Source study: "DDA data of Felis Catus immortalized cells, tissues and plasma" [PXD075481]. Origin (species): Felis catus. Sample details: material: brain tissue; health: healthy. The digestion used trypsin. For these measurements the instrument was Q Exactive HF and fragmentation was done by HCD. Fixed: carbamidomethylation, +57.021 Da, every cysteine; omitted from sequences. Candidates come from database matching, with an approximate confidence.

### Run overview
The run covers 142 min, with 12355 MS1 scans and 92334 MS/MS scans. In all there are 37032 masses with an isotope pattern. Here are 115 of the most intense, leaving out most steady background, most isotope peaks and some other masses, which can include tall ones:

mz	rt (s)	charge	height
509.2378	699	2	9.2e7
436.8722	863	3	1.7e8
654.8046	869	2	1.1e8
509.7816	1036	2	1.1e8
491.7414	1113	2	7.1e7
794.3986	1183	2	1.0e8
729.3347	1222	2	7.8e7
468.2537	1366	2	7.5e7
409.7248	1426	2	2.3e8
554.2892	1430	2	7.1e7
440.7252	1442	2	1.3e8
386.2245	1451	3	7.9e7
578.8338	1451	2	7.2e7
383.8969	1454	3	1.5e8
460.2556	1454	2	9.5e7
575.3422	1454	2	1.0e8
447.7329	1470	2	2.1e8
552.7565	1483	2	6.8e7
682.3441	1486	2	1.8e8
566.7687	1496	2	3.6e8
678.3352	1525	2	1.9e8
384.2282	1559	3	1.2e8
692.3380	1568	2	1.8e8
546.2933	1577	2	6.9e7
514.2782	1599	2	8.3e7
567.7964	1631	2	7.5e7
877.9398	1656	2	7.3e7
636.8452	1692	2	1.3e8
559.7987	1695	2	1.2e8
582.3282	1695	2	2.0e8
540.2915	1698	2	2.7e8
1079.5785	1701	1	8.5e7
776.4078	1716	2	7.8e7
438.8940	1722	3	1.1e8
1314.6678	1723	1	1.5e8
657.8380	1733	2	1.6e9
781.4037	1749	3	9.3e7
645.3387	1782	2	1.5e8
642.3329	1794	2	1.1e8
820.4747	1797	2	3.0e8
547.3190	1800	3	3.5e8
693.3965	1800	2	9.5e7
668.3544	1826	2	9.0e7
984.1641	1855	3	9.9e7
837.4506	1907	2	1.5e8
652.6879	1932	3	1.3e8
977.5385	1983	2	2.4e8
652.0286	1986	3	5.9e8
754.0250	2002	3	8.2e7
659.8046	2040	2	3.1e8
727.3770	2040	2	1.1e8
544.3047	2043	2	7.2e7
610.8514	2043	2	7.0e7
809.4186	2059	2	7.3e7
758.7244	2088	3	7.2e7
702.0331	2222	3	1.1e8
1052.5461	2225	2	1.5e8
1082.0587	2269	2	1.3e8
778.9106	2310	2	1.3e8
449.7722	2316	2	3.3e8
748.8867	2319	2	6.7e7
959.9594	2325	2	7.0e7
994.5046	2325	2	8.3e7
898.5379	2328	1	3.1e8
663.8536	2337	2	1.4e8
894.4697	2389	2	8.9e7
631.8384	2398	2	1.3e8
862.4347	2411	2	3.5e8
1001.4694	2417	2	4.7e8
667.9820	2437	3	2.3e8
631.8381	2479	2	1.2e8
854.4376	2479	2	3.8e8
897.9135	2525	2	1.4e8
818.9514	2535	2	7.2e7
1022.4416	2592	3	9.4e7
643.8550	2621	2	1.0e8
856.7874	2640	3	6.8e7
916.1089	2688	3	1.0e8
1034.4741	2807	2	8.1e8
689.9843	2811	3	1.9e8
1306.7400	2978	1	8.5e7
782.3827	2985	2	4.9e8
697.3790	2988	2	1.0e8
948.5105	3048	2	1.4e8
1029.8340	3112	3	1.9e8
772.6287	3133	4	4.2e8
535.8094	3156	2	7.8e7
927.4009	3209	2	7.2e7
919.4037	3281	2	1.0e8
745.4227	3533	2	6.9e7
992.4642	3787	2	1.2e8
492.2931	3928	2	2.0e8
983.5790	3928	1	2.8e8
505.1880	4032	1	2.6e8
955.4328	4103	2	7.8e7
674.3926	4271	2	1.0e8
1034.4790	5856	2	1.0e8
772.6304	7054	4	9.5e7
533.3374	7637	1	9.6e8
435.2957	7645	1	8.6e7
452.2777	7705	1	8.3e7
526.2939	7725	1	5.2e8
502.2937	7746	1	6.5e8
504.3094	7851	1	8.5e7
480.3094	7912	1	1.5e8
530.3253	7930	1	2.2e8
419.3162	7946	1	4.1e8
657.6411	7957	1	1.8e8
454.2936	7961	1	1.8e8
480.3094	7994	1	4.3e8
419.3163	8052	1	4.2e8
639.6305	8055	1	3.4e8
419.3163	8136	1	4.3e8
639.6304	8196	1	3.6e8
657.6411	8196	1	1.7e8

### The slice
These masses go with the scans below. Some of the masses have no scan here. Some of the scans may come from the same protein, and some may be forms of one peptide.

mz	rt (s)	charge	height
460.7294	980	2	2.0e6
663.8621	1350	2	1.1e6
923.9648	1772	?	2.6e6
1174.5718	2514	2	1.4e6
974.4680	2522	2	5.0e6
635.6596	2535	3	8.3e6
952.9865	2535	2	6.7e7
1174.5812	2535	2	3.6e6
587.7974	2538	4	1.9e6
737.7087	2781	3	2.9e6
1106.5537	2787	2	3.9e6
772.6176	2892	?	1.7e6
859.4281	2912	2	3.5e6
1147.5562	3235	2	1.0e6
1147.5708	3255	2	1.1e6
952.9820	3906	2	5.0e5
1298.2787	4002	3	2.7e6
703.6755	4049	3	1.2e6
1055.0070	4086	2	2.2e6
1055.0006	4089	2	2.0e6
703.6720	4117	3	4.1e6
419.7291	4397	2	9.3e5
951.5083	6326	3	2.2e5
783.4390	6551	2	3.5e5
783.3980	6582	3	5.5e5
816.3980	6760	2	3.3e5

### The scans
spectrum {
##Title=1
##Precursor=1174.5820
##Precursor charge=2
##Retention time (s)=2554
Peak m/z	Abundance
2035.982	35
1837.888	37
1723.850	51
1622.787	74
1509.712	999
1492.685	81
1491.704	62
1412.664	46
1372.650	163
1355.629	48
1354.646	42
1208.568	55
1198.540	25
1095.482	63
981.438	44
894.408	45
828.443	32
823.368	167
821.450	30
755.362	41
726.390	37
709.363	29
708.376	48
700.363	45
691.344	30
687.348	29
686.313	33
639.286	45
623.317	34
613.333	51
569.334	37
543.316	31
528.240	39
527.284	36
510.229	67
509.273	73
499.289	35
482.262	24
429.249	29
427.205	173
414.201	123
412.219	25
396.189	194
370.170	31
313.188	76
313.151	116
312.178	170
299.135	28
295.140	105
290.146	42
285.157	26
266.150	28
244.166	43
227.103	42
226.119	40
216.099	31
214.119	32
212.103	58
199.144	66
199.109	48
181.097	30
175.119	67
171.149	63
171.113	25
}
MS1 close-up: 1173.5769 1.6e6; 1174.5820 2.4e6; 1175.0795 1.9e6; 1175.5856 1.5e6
Assignment: VVNPTNTIPGFLNSAPSPDDRH (confidence 99%)
Annotated peaks:
m/z 1509.712: y14+
m/z 427.205: y3+
m/z 312.178: y2+
m/z 823.368: y7+
m/z 414.201: internal PTNT
m/z 313.151: internal NPT
m/z 295.140: internal NPT-H2O
m/z 1492.685: y14-NH3+
m/z 313.188: b3+
m/z 1622.787: y15+
m/z 199.144: b2+
m/z 171.149: a2+
m/z 1095.482: y10+
m/z 1491.704: y14-H2O+
m/z 212.103: internal NP
m/z 1208.568: y11+
m/z 1723.850: y16+
m/z 708.376: b7-H2O+
m/z 199.109: internal PT
m/z 1355.629: y12+
m/z 1412.664: y13+
m/z 894.408: y8+
m/z 639.286: y5+
m/z 981.438: y9+
m/z 755.362: y14++
m/z 1837.888: y17+
m/z 527.284: internal PTNTI
m/z 2035.982: y19+
m/z 214.119: internal VN
m/z 370.170: internal NSAP
m/z 216.099: internal TN
m/z 181.097: internal PT-H2O
m/z 821.450: b8-H2O+
m/z 171.113: internal PT-CO
m/z 412.219: internal VNPT

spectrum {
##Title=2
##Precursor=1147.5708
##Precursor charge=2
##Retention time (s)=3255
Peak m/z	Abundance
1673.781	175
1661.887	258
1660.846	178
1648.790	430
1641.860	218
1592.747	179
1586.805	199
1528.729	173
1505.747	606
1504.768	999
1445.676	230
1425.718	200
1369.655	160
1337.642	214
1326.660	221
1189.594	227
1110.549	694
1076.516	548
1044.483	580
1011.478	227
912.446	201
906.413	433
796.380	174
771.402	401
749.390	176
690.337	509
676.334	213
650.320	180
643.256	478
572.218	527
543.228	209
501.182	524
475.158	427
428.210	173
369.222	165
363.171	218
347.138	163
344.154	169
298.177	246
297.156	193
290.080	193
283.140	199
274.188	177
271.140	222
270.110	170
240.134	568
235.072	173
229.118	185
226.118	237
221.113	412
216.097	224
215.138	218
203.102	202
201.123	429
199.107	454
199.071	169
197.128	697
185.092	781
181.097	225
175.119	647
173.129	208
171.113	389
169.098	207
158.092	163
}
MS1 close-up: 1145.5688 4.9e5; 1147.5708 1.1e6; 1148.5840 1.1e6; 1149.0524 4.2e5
Assignment: AIQDM[+15.9949]AGSPAFLGITDEVTEGR (confidence 90%)
Annotated peaks:
m/z 1504.768: y14+
m/z 175.119: y1+
m/z 1076.516: y10+
m/z 690.337: y6+
m/z 906.413: y8+
m/z 1648.790: y16+
m/z 1189.594: y11+
m/z 216.097: internal AGS
m/z 428.210: b4+
m/z 344.154: y3-NH3+
m/z 158.092: y1-NH3+

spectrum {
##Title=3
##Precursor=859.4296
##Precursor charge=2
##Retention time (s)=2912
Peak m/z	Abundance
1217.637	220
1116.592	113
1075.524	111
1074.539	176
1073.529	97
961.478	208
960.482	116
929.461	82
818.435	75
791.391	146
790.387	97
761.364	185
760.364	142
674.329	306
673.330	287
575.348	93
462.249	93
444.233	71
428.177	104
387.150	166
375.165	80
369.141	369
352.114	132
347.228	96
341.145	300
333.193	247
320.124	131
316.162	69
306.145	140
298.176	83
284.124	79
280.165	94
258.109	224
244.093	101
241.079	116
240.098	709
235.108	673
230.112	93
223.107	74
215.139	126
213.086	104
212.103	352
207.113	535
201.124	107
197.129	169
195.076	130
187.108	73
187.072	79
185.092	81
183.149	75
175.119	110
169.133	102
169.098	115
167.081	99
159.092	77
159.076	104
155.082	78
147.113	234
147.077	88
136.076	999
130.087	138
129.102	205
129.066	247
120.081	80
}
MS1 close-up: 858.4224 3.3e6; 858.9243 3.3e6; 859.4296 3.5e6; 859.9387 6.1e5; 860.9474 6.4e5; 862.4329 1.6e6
Assignment: EQEITGLQNELDSLK at M+1 (confidence 99%)
Annotated peaks:
m/z 240.098: b2-H2O+
m/z 369.141: b3-H2O+
m/z 147.113: y1+
m/z 258.109: b2+
m/z 1217.637: y11+
m/z 129.102: y1-H2O+
m/z 387.150: b3+
m/z 130.087: y1-NH3+
m/z 241.079: b2-NH3+
m/z 1116.592: y10+
m/z 347.228: y3+
m/z 462.249: y4+
m/z 575.348: y5+
m/z 230.112: a2+
m/z 929.461: y8-NH3+
m/z 818.435: y7+

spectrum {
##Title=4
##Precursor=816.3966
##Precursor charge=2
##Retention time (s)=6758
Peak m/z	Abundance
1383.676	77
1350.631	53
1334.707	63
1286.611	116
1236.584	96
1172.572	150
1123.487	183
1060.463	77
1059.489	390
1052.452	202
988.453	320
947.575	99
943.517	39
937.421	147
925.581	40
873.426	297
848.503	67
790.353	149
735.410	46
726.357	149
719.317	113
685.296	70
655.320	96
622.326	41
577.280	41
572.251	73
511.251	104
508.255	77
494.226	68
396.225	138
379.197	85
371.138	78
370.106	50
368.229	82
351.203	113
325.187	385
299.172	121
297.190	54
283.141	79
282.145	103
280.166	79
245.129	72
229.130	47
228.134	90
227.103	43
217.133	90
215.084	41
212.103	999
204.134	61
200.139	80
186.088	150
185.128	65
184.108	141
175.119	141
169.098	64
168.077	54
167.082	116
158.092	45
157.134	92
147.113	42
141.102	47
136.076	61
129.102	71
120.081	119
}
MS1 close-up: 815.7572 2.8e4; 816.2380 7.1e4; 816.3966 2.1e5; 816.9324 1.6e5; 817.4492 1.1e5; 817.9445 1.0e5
Assignment: IAPNLADFAFSM[+15.9949]YR (confidence 99%)
Annotated peaks:
m/z 1059.489: y9-CH4SO+
m/z 325.187: internal PNL
m/z 988.453: y8-CH4SO+
m/z 873.426: y7-CH4SO+
m/z 1052.452: y8+
m/z 1123.487: y9+
m/z 1172.572: y10-CH4SO+
m/z 790.353: y6+
m/z 726.357: y6-CH4SO+
m/z 937.421: y7+
m/z 175.119: y1+
m/z 396.225: b4+
m/z 299.172: internal NLA
m/z 120.081: imm F
m/z 1286.611: y11-CH4SO+
m/z 719.317: y5+
m/z 511.251: internal PNLAD
m/z 1236.584: y10+
m/z 655.320: y5-CH4SO+
m/z 157.134: a2+
m/z 379.197: b4-NH3+
m/z 368.229: a4+
m/z 283.141: internal APN
m/z 508.255: y4-CH4SO+
m/z 1383.676: y12-CH4SO+
m/z 572.251: y4+
m/z 185.128: b2+
m/z 136.076: imm Y
m/z 1350.631: y11+
m/z 158.092: y1-NH3+

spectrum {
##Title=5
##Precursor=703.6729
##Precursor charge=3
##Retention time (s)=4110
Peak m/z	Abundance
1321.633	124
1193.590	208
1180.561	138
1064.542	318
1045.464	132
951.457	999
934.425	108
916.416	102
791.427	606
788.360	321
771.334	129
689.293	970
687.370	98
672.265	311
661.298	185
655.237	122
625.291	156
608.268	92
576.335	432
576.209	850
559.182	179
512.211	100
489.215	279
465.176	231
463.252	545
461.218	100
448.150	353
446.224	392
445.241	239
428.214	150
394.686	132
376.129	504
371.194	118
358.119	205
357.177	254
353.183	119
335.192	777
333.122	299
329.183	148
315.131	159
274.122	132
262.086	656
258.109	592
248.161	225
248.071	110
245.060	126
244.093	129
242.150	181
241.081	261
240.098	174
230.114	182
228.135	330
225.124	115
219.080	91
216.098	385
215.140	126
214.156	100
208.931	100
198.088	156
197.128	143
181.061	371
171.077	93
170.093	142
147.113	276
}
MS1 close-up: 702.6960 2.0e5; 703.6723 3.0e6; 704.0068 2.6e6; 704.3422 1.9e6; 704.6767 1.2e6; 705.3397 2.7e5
Assignment: NM[+15.9949]ADQIVQEICSQIQSTK (confidence 99%)
Annotated peaks:
m/z 951.457: y8+
m/z 689.293: b6+
m/z 576.209: b5+
m/z 335.192: y3+
m/z 262.086: b2+
m/z 791.427: y7+
m/z 258.109: internal QE
m/z 463.252: y4+
m/z 376.129: internal CSQ
m/z 576.335: y5+
m/z 446.224: y4-NH3+
m/z 216.098: internal SQ
m/z 448.150: b4+
m/z 228.135: internal VQ
m/z 788.360: b7+
m/z 1064.542: y9+
m/z 672.265: b6-NH3+
m/z 333.122: b3+
m/z 489.215: internal ICSQ
m/z 147.113: y1+
m/z 357.177: internal DQI
m/z 445.241: y4-H2O+
m/z 248.161: y2+
m/z 1193.590: y10+
m/z 358.119: internal CSQ-H2O
m/z 661.298: a6+
m/z 230.114: internal QE-CO
m/z 242.150: internal QI
m/z 559.182: b5-NH3+
m/z 240.098: internal QE-H2O
m/z 315.131: internal ADQ
m/z 198.088: b2-CH4SO+
m/z 625.291: b6-CH4SO+
m/z 428.214: internal ADQI
m/z 329.183: internal SQI
m/z 1045.464: b9+
m/z 274.122: internal IC
m/z 244.093: internal DQ
m/z 771.334: b7-NH3+
m/z 245.060: b2-NH3+
m/z 1321.633: y11+
m/z 353.183: internal QEI-H2O
m/z 371.194: internal QEI
m/z 248.071: internal CS
m/z 934.425: y8-NH3+
m/z 916.416: b8+
m/z 512.211: b5-CH4SO+
m/z 214.156: internal QI-CO
m/z 687.370: y6-NH3+
m/z 219.080: internal M[+15.9949]A

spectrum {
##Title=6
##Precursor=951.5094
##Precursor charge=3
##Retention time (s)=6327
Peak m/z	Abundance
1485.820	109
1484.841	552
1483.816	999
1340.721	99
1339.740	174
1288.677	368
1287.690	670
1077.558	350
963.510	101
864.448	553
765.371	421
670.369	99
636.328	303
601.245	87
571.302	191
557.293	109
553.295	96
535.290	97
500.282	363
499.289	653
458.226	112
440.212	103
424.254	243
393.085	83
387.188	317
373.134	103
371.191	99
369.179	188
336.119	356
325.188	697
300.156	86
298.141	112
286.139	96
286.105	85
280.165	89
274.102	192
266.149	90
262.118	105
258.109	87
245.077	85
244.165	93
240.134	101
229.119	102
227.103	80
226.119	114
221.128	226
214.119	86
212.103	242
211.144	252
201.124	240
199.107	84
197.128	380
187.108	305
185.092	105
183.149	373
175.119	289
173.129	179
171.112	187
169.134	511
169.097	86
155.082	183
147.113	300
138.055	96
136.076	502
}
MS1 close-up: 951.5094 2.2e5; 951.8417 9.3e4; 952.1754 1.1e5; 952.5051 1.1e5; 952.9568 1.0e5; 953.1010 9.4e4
Assignment: LSDALAVEDEQVVPVPLNVVETSSSVR (confidence 99%)
Annotated peaks:
m/z 1483.816: y14+
m/z 325.188: internal PLN
m/z 1287.690: y12+
m/z 864.448: y8+
m/z 765.371: y7+
m/z 1077.558: y10+
m/z 387.188: b4+
m/z 636.328: y6+
m/z 175.119: y1+
m/z 424.254: internal QVVP
m/z 201.124: b2+
m/z 274.102: internal SDA
m/z 571.302: b6+
m/z 369.179: b4-H2O+
m/z 173.129: a2+
m/z 298.141: b3-H2O+
m/z 373.134: internal DEQ
m/z 963.510: y9+
m/z 371.191: internal DALA
m/z 670.369: b7+
m/z 535.290: y5+
m/z 553.295: b6-H2O+
m/z 300.156: internal DAL

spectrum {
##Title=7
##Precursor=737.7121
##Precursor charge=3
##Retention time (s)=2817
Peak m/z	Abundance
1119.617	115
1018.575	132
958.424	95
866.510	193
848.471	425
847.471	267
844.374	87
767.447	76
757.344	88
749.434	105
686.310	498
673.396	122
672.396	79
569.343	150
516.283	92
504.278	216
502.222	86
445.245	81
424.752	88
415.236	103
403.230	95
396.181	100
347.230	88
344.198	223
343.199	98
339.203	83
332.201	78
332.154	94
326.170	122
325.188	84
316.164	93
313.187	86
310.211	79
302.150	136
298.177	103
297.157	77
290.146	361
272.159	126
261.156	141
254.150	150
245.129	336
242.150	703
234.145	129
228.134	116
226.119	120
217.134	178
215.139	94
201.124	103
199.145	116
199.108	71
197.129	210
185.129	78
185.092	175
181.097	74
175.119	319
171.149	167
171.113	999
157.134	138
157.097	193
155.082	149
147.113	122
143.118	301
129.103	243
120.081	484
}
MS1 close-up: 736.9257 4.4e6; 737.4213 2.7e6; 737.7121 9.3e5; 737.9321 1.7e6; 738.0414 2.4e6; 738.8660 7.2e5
Assignment: VVNPTNTIPGFLNSAPSPDDR (confidence 90%)
Annotated peaks:
m/z 686.310: y6+
m/z 120.081: imm F
m/z 290.146: y2+
m/z 175.119: y1+
m/z 171.149: a2+
m/z 302.150: internal PGF
m/z 199.145: b2+
m/z 415.236: internal IPGF
m/z 958.424: y9+
m/z 757.344: y7+
m/z 844.374: y8+
m/z 502.222: y4+
m/z 313.187: b3+
Probable co-eluting peptide: VAALTGLPFVTAANK/2 at m/z 736.92, with y1+ 147.113, b2+ 171.113, b3+ 242.150, y2+ 261.156, y4+ 403.230, y5+ 504.278, y8+ 847.471

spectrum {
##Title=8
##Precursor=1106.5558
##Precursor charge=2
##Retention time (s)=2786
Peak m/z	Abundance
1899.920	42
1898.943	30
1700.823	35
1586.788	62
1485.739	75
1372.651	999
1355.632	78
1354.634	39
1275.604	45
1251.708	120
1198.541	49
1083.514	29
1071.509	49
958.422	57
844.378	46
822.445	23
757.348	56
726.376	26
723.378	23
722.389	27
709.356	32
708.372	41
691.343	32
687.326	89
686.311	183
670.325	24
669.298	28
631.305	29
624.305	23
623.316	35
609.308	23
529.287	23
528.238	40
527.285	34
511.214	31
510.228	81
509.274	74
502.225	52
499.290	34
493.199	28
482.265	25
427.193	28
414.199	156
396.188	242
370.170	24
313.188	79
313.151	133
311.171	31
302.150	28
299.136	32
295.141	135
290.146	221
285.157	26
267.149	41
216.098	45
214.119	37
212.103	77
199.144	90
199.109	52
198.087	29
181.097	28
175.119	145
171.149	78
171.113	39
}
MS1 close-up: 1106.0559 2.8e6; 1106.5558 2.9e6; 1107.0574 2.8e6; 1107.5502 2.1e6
Assignment: VVNPTNTIPGFLNSAPSPDDR at M+1 (confidence 99%)
Annotated peaks:
m/z 1372.651: y13+
m/z 290.146: y2+
m/z 686.311: y6+
m/z 414.199: internal PTNT
m/z 175.119: y1+
m/z 295.141: internal NPT-H2O
m/z 313.151: internal NPT
m/z 199.144: b2+
m/z 313.188: b3+
m/z 1355.632: y13-NH3+
m/z 171.149: a2+
m/z 212.103: internal NP
m/z 1485.739: y14+
m/z 1586.788: y15+
m/z 958.422: y9+
m/z 757.348: y7+
m/z 199.109: internal PT
m/z 502.225: y4+
m/z 1071.509: y10+
m/z 844.378: y8+
m/z 216.098: internal TN
m/z 1275.604: y12+
m/z 708.372: b7-H2O+
m/z 1354.634: y13-H2O+
m/z 171.113: internal PT-CO
m/z 214.119: internal VN
m/z 1700.823: y16+
m/z 527.285: internal PTNTI
m/z 709.356: b7-NH3+
m/z 311.171: internal VNP
m/z 1898.943: y18+
m/z 198.087: internal TN-H2O
m/z 181.097: internal PT-H2O
m/z 427.193: internal NPTN
m/z 302.150: internal PGF
m/z 726.376: b7+
m/z 370.170: internal NSAP
m/z 822.445: b8-NH3+

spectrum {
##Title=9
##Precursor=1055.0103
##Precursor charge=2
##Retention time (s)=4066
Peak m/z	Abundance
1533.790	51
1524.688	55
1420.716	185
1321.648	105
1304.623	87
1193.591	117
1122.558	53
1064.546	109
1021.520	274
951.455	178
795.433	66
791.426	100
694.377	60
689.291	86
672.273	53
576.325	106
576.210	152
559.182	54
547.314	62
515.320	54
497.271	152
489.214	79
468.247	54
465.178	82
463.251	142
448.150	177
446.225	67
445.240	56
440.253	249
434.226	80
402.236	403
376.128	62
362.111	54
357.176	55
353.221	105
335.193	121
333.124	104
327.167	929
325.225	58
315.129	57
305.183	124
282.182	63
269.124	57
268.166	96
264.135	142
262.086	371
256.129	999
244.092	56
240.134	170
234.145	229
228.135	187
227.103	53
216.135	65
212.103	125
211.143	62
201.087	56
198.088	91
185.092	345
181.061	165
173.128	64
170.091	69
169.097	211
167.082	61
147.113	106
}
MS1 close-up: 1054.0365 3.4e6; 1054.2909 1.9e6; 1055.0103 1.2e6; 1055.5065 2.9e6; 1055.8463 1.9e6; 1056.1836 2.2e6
Same neutral mass as scan 5, at another charge. The peaks in common include scan 5's y1+, y3+, y4+, y7+, y8+, y9+, y10+ and y11+.
Assignment: NM[+15.9949]ADQIVQEICSQIQSTK (confidence 98%)
Annotated peaks:
m/z 262.086: b2+
m/z 1420.716: y12+
m/z 951.455: y8+
m/z 448.150: b4+
m/z 576.210: b5+
m/z 463.251: y4+
m/z 335.193: y3+
m/z 1193.591: y10+
m/z 1064.546: y9+
m/z 147.113: y1+
m/z 1321.648: y11+
m/z 333.124: b3+
m/z 791.426: y7+
m/z 198.088: b2-CH4SO+
m/z 1304.623: y11-NH3+
m/z 689.291: b6+
m/z 489.214: internal ICSQ
m/z 446.225: y4-NH3+
m/z 376.128: internal CSQ
m/z 315.129: internal ADQ
m/z 269.124: b3-CH4SO+
m/z 445.240: y4-H2O+
m/z 357.176: internal DQI
m/z 559.182: b5-NH3+
m/z 672.273: b6-NH3+
m/z 1533.790: y13+

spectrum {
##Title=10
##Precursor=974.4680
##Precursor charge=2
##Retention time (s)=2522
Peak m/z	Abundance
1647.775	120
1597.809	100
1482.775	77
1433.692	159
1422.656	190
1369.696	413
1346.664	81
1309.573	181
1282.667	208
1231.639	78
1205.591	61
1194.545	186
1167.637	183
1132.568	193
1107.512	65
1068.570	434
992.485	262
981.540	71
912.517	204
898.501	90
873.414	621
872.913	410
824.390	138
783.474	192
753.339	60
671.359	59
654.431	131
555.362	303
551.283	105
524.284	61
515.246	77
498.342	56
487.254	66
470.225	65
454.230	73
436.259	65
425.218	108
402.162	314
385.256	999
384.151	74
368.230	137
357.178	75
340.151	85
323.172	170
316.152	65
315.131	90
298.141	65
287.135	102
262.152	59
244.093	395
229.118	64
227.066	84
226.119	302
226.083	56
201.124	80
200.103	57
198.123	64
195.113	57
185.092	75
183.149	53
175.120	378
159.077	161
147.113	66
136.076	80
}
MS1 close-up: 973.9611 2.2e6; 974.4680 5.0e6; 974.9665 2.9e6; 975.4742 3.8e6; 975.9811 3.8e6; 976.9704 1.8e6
Assignment: SAQDLSDVSM[+15.9949]DEVGIPLR (confidence 99%)
Annotated peaks:
m/z 385.256: y3+
m/z 1068.570: y10-CH4SO+
m/z 1369.696: y13-CH4SO+
m/z 175.120: y1+
m/z 402.162: b4+
m/z 555.362: y5+
m/z 1282.667: y12-CH4SO+
m/z 1132.568: y10+
m/z 783.474: y7+
m/z 1167.637: y11-CH4SO+
m/z 159.077: b2+
m/z 1433.692: y13+
m/z 368.230: y3-NH3+
m/z 654.431: y6+
m/z 287.135: b3+
m/z 1597.809: y15-CH4SO+
m/z 315.131: internal AQD
m/z 898.501: y8+
m/z 1346.664: y12+
m/z 1231.639: y11+
m/z 515.246: b5+
m/z 1482.775: y14-CH4SO+
m/z 357.178: internal QDL
m/z 384.151: b4-H2O+
m/z 981.540: y9-CH4SO+
m/z 487.254: a5+
m/z 316.152: internal DLS
m/z 298.141: internal DLS-H2O
m/z 498.342: y4+

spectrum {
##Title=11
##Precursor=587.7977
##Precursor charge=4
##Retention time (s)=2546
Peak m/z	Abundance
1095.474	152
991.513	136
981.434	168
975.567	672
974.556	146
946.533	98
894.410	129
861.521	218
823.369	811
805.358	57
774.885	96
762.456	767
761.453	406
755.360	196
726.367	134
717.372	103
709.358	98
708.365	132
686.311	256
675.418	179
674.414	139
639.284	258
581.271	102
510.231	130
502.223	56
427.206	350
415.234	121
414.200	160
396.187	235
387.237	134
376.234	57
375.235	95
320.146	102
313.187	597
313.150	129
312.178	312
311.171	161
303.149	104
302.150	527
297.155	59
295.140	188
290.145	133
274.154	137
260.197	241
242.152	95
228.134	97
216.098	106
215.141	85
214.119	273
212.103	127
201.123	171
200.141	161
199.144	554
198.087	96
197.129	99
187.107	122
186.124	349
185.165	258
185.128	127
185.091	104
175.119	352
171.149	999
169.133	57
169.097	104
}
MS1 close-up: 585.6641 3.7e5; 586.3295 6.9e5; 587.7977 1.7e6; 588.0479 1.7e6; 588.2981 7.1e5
Same neutral mass as scan 1, in a different charge state and at about the same time. Recurring here: scan 1's y2+, y3+, y5+, y7+, y8+, y9+, y10+ and y14++.
Assignment: VVNPTNTIPGFLNSAPSPDDRH (confidence 99%)
Annotated peaks:
m/z 171.149: a2+
m/z 823.369: y7+
m/z 313.187: b3+
m/z 199.144: b2+
m/z 302.150: internal PGF
m/z 427.206: y3+
m/z 312.178: y2+
m/z 639.284: y5+
m/z 755.360: y14++
m/z 295.140: internal NPT-H2O
m/z 981.434: y9+
m/z 311.171: internal VNP
m/z 414.200: internal PTNT
m/z 1095.474: y10+
m/z 726.367: b7+
m/z 708.365: b7-H2O+
m/z 894.410: y8+
m/z 313.150: internal NPT
m/z 415.234: internal IPGF
m/z 320.146: y5++
m/z 709.358: b7-NH3+
m/z 805.358: y7-H2O+

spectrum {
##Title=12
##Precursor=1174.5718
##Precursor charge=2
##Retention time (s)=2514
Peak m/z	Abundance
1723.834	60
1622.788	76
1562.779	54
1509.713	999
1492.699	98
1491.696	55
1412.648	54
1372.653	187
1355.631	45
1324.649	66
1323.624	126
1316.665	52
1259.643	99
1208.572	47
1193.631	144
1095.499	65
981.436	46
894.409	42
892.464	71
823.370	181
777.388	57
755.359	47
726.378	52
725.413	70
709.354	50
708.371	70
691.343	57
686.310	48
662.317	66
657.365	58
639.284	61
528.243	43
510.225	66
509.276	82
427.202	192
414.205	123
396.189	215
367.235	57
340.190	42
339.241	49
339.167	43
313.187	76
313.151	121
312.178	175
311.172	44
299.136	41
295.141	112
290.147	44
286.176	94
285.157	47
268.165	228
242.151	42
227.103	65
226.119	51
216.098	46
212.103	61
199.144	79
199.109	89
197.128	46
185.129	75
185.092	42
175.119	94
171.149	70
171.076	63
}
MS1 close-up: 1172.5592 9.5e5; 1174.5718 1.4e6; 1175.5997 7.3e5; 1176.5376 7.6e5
Same precursor as scan 1. The peaks in common include scan 1's y9+, y11+, y12+, y13+, y14+, y14++, y15+ and y16+.
Assignment: VVNPTNTIPGFLNSAPSPDDRH (confidence 99%)
Annotated peaks:
m/z 1509.713: y14+
m/z 268.165: internal IPG
m/z 427.202: y3+
m/z 823.370: y7+
m/z 312.178: y2+
m/z 313.151: internal NPT
m/z 295.141: internal NPT-H2O
m/z 1492.699: y14-NH3+
m/z 199.109: internal PT
m/z 199.144: b2+
m/z 1622.788: y15+
m/z 313.187: b3+
m/z 171.149: a2+
m/z 708.371: b7-H2O+
m/z 639.284: y5+
m/z 212.103: internal NP
m/z 1723.834: y16+
m/z 1491.696: y14-H2O+
m/z 1412.648: y13+
m/z 726.378: b7+
m/z 709.354: b7-NH3+
m/z 1208.572: y11+
m/z 755.359: y14++
m/z 981.436: y9+
m/z 216.098: internal TN
m/z 1355.631: y12+
m/z 311.172: internal VNP
m/z 185.092: internal PS
m/z 894.409: y8+

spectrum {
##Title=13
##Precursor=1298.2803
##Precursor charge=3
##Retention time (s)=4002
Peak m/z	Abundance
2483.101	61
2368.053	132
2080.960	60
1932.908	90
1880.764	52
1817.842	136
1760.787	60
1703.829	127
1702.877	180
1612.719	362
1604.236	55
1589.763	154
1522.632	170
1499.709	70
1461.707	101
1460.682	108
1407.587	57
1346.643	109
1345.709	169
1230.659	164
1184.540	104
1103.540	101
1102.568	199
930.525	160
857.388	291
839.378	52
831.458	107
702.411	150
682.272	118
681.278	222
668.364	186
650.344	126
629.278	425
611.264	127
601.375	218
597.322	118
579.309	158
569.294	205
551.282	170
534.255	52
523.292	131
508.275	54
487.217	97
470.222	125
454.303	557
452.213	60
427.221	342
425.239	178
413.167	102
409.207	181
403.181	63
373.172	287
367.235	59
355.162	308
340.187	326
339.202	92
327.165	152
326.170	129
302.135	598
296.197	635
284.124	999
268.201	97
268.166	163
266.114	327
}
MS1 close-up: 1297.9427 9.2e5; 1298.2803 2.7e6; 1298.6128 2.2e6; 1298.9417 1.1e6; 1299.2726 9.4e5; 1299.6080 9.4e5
Assignment: unidentified

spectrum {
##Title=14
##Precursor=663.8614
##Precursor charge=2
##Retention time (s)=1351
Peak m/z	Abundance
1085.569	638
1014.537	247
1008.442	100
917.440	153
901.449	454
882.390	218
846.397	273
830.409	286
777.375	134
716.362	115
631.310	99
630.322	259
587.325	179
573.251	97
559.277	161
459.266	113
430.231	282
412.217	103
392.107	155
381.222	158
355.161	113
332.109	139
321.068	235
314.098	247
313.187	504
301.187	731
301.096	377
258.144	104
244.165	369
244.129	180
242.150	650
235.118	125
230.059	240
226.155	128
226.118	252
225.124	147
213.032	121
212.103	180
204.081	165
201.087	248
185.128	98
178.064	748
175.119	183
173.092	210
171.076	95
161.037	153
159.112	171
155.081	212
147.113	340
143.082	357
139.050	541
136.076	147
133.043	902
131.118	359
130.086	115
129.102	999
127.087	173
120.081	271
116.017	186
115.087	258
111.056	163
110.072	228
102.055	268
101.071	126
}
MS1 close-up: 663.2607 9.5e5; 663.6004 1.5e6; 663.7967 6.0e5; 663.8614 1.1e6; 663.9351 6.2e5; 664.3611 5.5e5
Assignment: LQALANEQAAAAR (confidence 99%)
Annotated peaks:
m/z 242.150: b2+
m/z 1085.569: y11+
m/z 313.187: b3+
m/z 901.449: y9+
m/z 830.409: y8+
m/z 102.055: imm E
m/z 1014.537: y10+
m/z 175.119: y1+
m/z 587.325: y6+
m/z 225.124: b2-NH3+
m/z 101.071: imm Q
m/z 716.362: y7+
m/z 459.266: y5+

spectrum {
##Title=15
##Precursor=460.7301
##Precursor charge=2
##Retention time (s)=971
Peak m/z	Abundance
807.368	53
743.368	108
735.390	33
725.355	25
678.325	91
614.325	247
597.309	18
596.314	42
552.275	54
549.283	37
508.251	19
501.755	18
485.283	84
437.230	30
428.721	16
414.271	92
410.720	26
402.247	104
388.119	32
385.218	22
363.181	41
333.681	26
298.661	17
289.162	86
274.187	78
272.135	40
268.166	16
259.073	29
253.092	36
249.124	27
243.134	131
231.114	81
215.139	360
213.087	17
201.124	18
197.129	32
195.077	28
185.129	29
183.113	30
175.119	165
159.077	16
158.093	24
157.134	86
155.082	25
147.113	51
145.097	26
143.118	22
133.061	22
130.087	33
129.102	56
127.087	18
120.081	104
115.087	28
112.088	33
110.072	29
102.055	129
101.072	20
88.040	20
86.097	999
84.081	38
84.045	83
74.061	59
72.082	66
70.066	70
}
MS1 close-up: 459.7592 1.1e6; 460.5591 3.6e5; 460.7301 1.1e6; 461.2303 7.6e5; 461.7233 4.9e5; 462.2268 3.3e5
Assignment: LEEM[+15.9949]LNR (confidence 99%)
Annotated peaks:
m/z 86.097: imm L/I
m/z 215.139: a2+
m/z 614.325: y5-CH4SO+
m/z 175.119: y1+
m/z 243.134: b2+
m/z 102.055: imm E
m/z 743.368: y6-CH4SO+
m/z 402.247: y3+
m/z 678.325: y5+
m/z 289.162: y2+
m/z 485.283: y4-CH4SO+
m/z 84.045: imm E-H2O
m/z 807.368: y6+
m/z 272.135: y2-NH3+
m/z 549.283: y4+
m/z 112.088: imm R-NH3
m/z 158.093: y1-NH3+
m/z 385.218: y3-NH3+

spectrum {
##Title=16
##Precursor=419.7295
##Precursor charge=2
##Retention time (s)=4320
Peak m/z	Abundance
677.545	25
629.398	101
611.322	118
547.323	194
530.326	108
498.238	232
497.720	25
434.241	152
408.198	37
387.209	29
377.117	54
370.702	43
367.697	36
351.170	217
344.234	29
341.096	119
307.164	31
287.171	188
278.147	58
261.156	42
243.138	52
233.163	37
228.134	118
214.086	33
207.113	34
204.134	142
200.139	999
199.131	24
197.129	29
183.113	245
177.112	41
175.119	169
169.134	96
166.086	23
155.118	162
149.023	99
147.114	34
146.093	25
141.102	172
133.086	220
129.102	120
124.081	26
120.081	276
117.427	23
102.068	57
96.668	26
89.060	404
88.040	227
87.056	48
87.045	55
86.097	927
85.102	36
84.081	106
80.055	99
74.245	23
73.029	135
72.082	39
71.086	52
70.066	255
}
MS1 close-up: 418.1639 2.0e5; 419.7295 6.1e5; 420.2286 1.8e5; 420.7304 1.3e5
Assignment: NILFM[+15.9949]GK (confidence 99%)
Annotated peaks:
m/z 200.139: a2+
m/z 86.097: imm L/I
m/z 120.081: imm F
m/z 498.238: y4+
m/z 351.170: y3+
m/z 547.323: y5-CH4SO+
m/z 287.171: y3-CH4SO+
m/z 434.241: y4-CH4SO+
m/z 204.134: y2+
m/z 129.102: y1-H2O+
m/z 611.322: y5+
m/z 228.134: b2+
m/z 84.081: imm K-NH3
m/z 87.056: a1+
m/z 408.198: internal LFM[+15.9949]
m/z 147.114: y1+

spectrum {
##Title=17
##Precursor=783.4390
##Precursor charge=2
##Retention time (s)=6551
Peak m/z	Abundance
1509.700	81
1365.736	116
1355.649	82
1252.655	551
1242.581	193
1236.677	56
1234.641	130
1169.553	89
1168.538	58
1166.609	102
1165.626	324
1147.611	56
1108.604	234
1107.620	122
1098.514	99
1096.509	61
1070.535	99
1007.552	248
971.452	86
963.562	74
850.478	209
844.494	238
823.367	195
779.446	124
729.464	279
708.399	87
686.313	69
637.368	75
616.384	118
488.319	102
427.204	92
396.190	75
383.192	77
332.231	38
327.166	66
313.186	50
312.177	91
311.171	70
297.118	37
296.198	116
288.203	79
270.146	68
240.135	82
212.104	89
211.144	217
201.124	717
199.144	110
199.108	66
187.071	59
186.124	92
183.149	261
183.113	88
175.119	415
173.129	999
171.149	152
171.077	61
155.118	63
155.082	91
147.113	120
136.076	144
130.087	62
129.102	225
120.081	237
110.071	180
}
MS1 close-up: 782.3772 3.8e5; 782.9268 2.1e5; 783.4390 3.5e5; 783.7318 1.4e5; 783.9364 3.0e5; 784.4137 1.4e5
Assignment: LSISGTYDLQTVLR (confidence 99%)
Annotated peaks:
m/z 173.129: a2+
m/z 201.124: b2+
m/z 1252.655: y11+
m/z 175.119: y1+
m/z 1165.626: y10+
m/z 729.464: y6+
m/z 1007.552: y8+
m/z 844.494: y7+
m/z 1108.604: y9+
m/z 136.076: imm Y
m/z 1234.641: y11-H2O+
m/z 616.384: y5+
m/z 1365.736: y12+
m/z 296.198: b3-H2O+
m/z 488.319: y4+
m/z 183.113: b2-H2O+
m/z 288.203: y2+
m/z 1147.611: y10-H2O+

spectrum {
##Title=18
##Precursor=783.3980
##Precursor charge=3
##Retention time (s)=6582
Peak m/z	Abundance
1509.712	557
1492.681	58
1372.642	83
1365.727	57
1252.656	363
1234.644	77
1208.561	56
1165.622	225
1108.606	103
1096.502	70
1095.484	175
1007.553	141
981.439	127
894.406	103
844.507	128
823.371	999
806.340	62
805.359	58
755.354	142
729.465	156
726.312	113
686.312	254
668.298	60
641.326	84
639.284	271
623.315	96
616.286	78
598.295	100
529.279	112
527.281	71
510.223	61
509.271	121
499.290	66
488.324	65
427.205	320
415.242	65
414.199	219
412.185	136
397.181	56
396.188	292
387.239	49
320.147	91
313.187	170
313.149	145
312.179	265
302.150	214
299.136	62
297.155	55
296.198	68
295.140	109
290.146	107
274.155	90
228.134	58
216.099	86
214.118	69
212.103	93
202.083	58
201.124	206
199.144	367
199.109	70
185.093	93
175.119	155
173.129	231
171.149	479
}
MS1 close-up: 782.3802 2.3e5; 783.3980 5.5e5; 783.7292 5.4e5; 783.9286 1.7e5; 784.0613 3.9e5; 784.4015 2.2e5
The same neutral mass as scan 11, at another charge, but 67 min later. The peaks in common include scan 11's y3+, y5+, y5++, y7+, y8+, y9+, y10+ and y14++.
Assignment: VVNPTNTIPGFLNSAPSPDDRH (confidence 99%)
Annotated peaks:
m/z 823.371: y7+
m/z 1509.712: y14+
m/z 171.149: a2+
m/z 199.144: b2+
m/z 427.205: y3+
m/z 639.284: y5+
m/z 312.179: y2+
m/z 414.199: internal PTNT
m/z 302.150: internal PGF
m/z 1095.484: y10+
m/z 313.187: b3+
m/z 313.149: internal NPT
m/z 755.354: y14++
m/z 412.185: y7++
m/z 981.439: y9+
m/z 726.312: y6+
m/z 529.279: internal PGFLN
m/z 295.140: internal NPT-H2O
m/z 894.406: y8+
m/z 185.093: internal PS
m/z 212.103: internal NP
m/z 320.147: y5++
m/z 216.099: internal TN
m/z 527.281: internal PTNTI
m/z 199.109: internal PT
m/z 214.118: internal VN
m/z 806.340: y7-NH3+
m/z 668.298: internal PSPDDR
m/z 228.134: internal LN
m/z 1492.681: y14-NH3+
m/z 805.359: y7-H2O+
m/z 202.083: internal NS
m/z 1208.561: y11+
Probable co-eluting peptide: LSISGTYDLQTVLR/2 at m/z 783.43, with y1+ 175.119, b2+ 201.124, y6+ 729.465, y8+ 1007.553, y9+ 1108.606, y10+ 1165.622, y11+ 1252.656

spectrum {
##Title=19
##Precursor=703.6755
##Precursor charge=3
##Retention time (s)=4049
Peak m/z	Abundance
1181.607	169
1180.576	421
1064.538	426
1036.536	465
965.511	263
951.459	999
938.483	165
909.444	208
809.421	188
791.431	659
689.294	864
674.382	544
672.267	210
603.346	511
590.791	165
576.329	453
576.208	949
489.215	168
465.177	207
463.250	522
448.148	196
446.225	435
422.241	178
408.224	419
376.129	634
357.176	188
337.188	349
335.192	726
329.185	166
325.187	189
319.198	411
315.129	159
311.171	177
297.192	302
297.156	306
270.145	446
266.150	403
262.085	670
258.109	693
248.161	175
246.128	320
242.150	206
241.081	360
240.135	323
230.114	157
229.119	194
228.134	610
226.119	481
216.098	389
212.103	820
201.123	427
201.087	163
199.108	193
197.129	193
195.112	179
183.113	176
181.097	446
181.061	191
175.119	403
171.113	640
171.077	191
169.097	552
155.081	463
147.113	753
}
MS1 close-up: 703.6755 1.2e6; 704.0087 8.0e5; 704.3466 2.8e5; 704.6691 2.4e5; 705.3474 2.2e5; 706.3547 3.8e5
Same neutral mass as scan 9, at another charge and at about the same time. Shared peaks include that scan's b5+, b6+, y1+, y3+, y4+, y7+, y8+ and y9+.
Assignment: NM[+15.9949]ADQIVQEICSQIQSTK (confidence 99%)
Annotated peaks:
m/z 951.459: y8+
m/z 576.208: b5+
m/z 689.294: b6+
m/z 147.113: y1+
m/z 335.192: y3+
m/z 262.085: b2+
m/z 791.431: y7+
m/z 376.129: internal CSQ
m/z 463.250: y4+
m/z 576.329: y5+
m/z 446.225: y4-NH3+
m/z 1064.538: y9+
m/z 672.267: b6-NH3+
m/z 448.148: b4+
m/z 357.176: internal DQI
m/z 248.161: y2+
m/z 489.215: internal ICSQ
m/z 315.129: internal ADQ

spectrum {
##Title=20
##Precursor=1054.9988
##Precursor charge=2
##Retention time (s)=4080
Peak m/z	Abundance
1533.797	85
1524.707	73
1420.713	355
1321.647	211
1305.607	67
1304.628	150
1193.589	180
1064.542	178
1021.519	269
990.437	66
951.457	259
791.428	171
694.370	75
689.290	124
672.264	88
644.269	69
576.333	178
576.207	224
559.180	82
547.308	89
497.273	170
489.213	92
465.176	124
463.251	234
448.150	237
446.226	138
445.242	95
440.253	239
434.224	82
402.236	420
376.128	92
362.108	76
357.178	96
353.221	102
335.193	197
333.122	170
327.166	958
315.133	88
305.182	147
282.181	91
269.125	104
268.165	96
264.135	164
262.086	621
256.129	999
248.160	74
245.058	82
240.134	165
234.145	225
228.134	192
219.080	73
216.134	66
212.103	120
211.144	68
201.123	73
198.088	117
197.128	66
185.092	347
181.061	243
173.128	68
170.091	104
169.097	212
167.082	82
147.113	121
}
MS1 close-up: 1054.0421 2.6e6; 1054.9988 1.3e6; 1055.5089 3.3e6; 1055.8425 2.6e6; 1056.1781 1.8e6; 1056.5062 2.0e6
The same neutral mass as scan 5, at another charge. Shared peaks include scan 5's y3+, y4+, y5+, y7+, y8+, y9+, y10+ and y11+.
Assignment: NM[+15.9949]ADQIVQEICSQIQSTK (confidence 99%)
Annotated peaks:
m/z 262.086: b2+
m/z 1420.713: y12+
m/z 951.457: y8+
m/z 448.150: b4+
m/z 463.251: y4+
m/z 576.207: b5+
m/z 1321.647: y11+
m/z 335.193: y3+
m/z 1193.589: y10+
m/z 1064.542: y9+
m/z 576.333: y5+
m/z 791.428: y7+
m/z 333.122: b3+
m/z 1304.628: y11-NH3+
m/z 446.226: y4-NH3+
m/z 689.290: b6+
m/z 147.113: y1+
m/z 198.088: b2-CH4SO+
m/z 269.125: b3-CH4SO+
m/z 357.178: internal DQI
m/z 445.242: y4-H2O+
m/z 376.128: internal CSQ
m/z 489.213: internal ICSQ
m/z 315.133: internal ADQ
m/z 672.264: b6-NH3+
m/z 1533.797: y13+
m/z 559.180: b5-NH3+
m/z 245.058: b2-NH3+
m/z 248.160: y2+

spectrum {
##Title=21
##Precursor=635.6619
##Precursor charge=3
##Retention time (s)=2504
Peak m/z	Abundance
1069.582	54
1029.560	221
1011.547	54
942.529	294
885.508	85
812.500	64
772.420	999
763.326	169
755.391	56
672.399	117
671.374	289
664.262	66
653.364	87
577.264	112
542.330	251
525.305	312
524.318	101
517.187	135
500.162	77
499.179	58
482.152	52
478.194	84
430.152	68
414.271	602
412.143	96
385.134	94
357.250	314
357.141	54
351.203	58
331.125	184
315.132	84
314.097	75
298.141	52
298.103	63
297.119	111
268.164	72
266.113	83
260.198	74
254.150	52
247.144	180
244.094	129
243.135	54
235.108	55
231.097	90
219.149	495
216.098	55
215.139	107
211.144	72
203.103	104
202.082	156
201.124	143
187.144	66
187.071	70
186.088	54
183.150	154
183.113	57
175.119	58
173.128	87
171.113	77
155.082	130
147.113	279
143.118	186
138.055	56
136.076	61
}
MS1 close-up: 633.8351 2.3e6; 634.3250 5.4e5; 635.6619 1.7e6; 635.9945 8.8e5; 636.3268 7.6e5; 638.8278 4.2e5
Assignment: VFSNEADLSGITEQGPLK (confidence 99%)
Annotated peaks:
m/z 772.420: y7+
m/z 414.271: y4+
m/z 219.149: a2+
m/z 357.250: y3+
m/z 525.305: y5-NH3+
m/z 942.529: y9+
m/z 671.374: y6+
m/z 147.113: y1+
m/z 542.330: y5+
m/z 1029.560: y10+
m/z 143.118: internal GI-CO
m/z 331.125: internal SNE
m/z 247.144: b2+
m/z 763.326: b7+
m/z 202.082: internal SN
m/z 183.150: internal PL-CO
m/z 201.124: internal LS
m/z 155.082: internal GP
m/z 244.094: internal NE
m/z 577.264: b5+
m/z 297.119: internal NEA-H2O
m/z 215.139: internal IT
m/z 203.103: internal TE-CO
m/z 231.097: internal TE
m/z 653.364: y6-H2O+
m/z 173.128: internal LS-CO
m/z 885.508: y8+
m/z 478.194: internal FSNE
m/z 315.132: internal NEA
m/z 171.113: internal GI
m/z 260.198: y2+
m/z 211.144: internal PL
m/z 268.164: internal GPL
m/z 187.071: internal AD
m/z 187.144: internal IT-CO
m/z 183.113: internal LS-H2O
m/z 755.391: y7-NH3+
m/z 216.098: internal NE-CO
m/z 235.108: internal FS
m/z 1011.547: y10-H2O+
m/z 186.088: internal QG

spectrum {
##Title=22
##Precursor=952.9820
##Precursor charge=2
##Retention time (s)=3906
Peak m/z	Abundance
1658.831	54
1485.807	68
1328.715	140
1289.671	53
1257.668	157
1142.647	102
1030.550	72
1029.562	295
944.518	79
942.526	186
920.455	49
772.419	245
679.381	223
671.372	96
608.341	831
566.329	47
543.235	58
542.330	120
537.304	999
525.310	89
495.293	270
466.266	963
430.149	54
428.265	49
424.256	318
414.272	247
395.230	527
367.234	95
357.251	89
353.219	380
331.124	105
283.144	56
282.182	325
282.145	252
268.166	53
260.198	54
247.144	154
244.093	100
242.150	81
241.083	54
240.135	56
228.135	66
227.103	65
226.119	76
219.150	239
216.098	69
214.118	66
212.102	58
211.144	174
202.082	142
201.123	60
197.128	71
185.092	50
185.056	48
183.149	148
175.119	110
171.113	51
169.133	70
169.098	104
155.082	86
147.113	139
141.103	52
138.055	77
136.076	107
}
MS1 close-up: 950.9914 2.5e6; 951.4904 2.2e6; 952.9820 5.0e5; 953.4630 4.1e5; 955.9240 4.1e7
The same neutral mass as scan 21, at another charge, but 23 min later. Shared peaks include scan 21's y2+, y3+, y4+, y5+, y6+, y7+, y9+ and y10+.
Assignment: VFSNEADLSGITEQGPLK (confidence 99%)
Annotated peaks:
m/z 1029.562: y10+
m/z 414.272: y4+
m/z 772.419: y7+
m/z 219.150: a2+
m/z 942.526: y9+
m/z 1257.668: y12+
m/z 247.144: b2+
m/z 1328.715: y13+
m/z 147.113: y1+
m/z 542.330: y5+
m/z 331.124: internal SNE
m/z 1142.647: y11+
m/z 671.372: y6+
m/z 357.251: y3+
m/z 525.310: y5-NH3+
m/z 260.198: y2+
m/z 1658.831: y16+
m/z 268.166: internal GPL

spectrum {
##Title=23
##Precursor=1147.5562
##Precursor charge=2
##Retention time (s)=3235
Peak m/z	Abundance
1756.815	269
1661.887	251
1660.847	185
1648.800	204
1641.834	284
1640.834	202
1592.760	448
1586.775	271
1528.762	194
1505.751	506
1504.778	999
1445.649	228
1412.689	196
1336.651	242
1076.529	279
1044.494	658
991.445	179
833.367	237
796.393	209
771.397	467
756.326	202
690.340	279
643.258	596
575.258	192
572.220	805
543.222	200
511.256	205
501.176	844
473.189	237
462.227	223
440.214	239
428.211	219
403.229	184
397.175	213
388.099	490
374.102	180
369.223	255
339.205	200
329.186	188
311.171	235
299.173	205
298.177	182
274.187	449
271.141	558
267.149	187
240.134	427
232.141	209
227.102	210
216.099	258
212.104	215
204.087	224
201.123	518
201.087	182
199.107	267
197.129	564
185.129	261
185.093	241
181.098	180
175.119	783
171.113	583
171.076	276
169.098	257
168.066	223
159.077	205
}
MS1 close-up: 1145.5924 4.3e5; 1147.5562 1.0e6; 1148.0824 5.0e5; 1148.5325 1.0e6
The same precursor as scan 2 and at about the same time. The peaks in common include scan 2's b4+, y1+, y6+, y10+, y14+ and y16+.
Assignment: AIQDM[+15.9949]AGSPAFLGITDEVTEGR (confidence 99%)
Annotated peaks:
m/z 1504.778: y14+
m/z 175.119: y1+
m/z 1076.529: y10+
m/z 690.340: y6+
m/z 1586.775: b16-H2O+
m/z 185.129: b2+
m/z 216.099: internal AGS
m/z 1336.651: y12+
m/z 462.227: y4+
m/z 428.211: b4+
m/z 232.141: y2+
m/z 796.393: y15++
m/z 1648.800: y16+
m/z 575.258: b5+
m/z 991.445: y19++

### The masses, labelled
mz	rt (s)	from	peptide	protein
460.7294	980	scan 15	LEEM[+15.9949]LNR	SERPINA4
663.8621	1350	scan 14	LQALANEQAAAAR	KTN1
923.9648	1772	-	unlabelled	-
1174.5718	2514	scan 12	VVNPTNTIPGFLNSAPSPDDRH	SERPINA4
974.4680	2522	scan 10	SAQDLSDVSM[+15.9949]DEVGIPLR	SORBS1
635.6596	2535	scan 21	VFSNEADLSGITEQGPLK	SERPINA4
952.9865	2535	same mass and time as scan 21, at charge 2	VFSNEADLSGITEQGPLK	SERPINA4
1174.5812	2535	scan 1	VVNPTNTIPGFLNSAPSPDDRH	SERPINA4
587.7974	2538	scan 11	VVNPTNTIPGFLNSAPSPDDRH	SERPINA4
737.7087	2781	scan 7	VVNPTNTIPGFLNSAPSPDDR	SERPINA4
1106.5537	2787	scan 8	VVNPTNTIPGFLNSAPSPDDR at M+1	SERPINA4
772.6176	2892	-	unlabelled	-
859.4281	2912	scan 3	EQEITGLQNELDSLK at M+1	KTN1
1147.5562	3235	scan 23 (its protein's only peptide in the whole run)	AIQDM[+15.9949]AGSPAFLGITDEVTEGR	MBL2 (rests on one peptide)
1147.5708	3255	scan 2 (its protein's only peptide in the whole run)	AIQDM[+15.9949]AGSPAFLGITDEVTEGR	MBL2 (rests on one peptide)
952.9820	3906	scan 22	VFSNEADLSGITEQGPLK	SERPINA4
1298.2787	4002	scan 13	unlabelled	-
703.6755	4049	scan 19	NM[+15.9949]ADQIVQEICSQIQSTK	TKT
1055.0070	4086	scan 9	NM[+15.9949]ADQIVQEICSQIQSTK	TKT
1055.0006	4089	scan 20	NM[+15.9949]ADQIVQEICSQIQSTK	TKT
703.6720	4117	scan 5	NM[+15.9949]ADQIVQEICSQIQSTK	TKT
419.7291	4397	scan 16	NILFM[+15.9949]GK	SERPINA4
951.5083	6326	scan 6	LSDALAVEDEQVVPVPLNVVETSSSVR	KTN1
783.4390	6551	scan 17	LSISGTYDLQTVLR	SERPINA4
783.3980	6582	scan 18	VVNPTNTIPGFLNSAPSPDDRH	SERPINA4
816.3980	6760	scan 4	IAPNLADFAFSM[+15.9949]YR	SERPINA4

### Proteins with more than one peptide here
- Scans 1, 4, 7, 8, 11, 12, 15, 16, 17, 18, 21 and 22: 7 peptides of Serpin domain-containing protein (SERPINA4, A0ABI7Y024). These scans cover residues 117-130, 354-360, 382-395, 402-419 and 472-500 of its 500 residues.
- Scans 3, 6 and 14: 3 peptides of Ribosome receptor lysine/proline rich domain-containing protein (KTN1, A0ABI7YP03). These scans cover residues 86-112, 654-666 and 982-996 of its 1330 residues.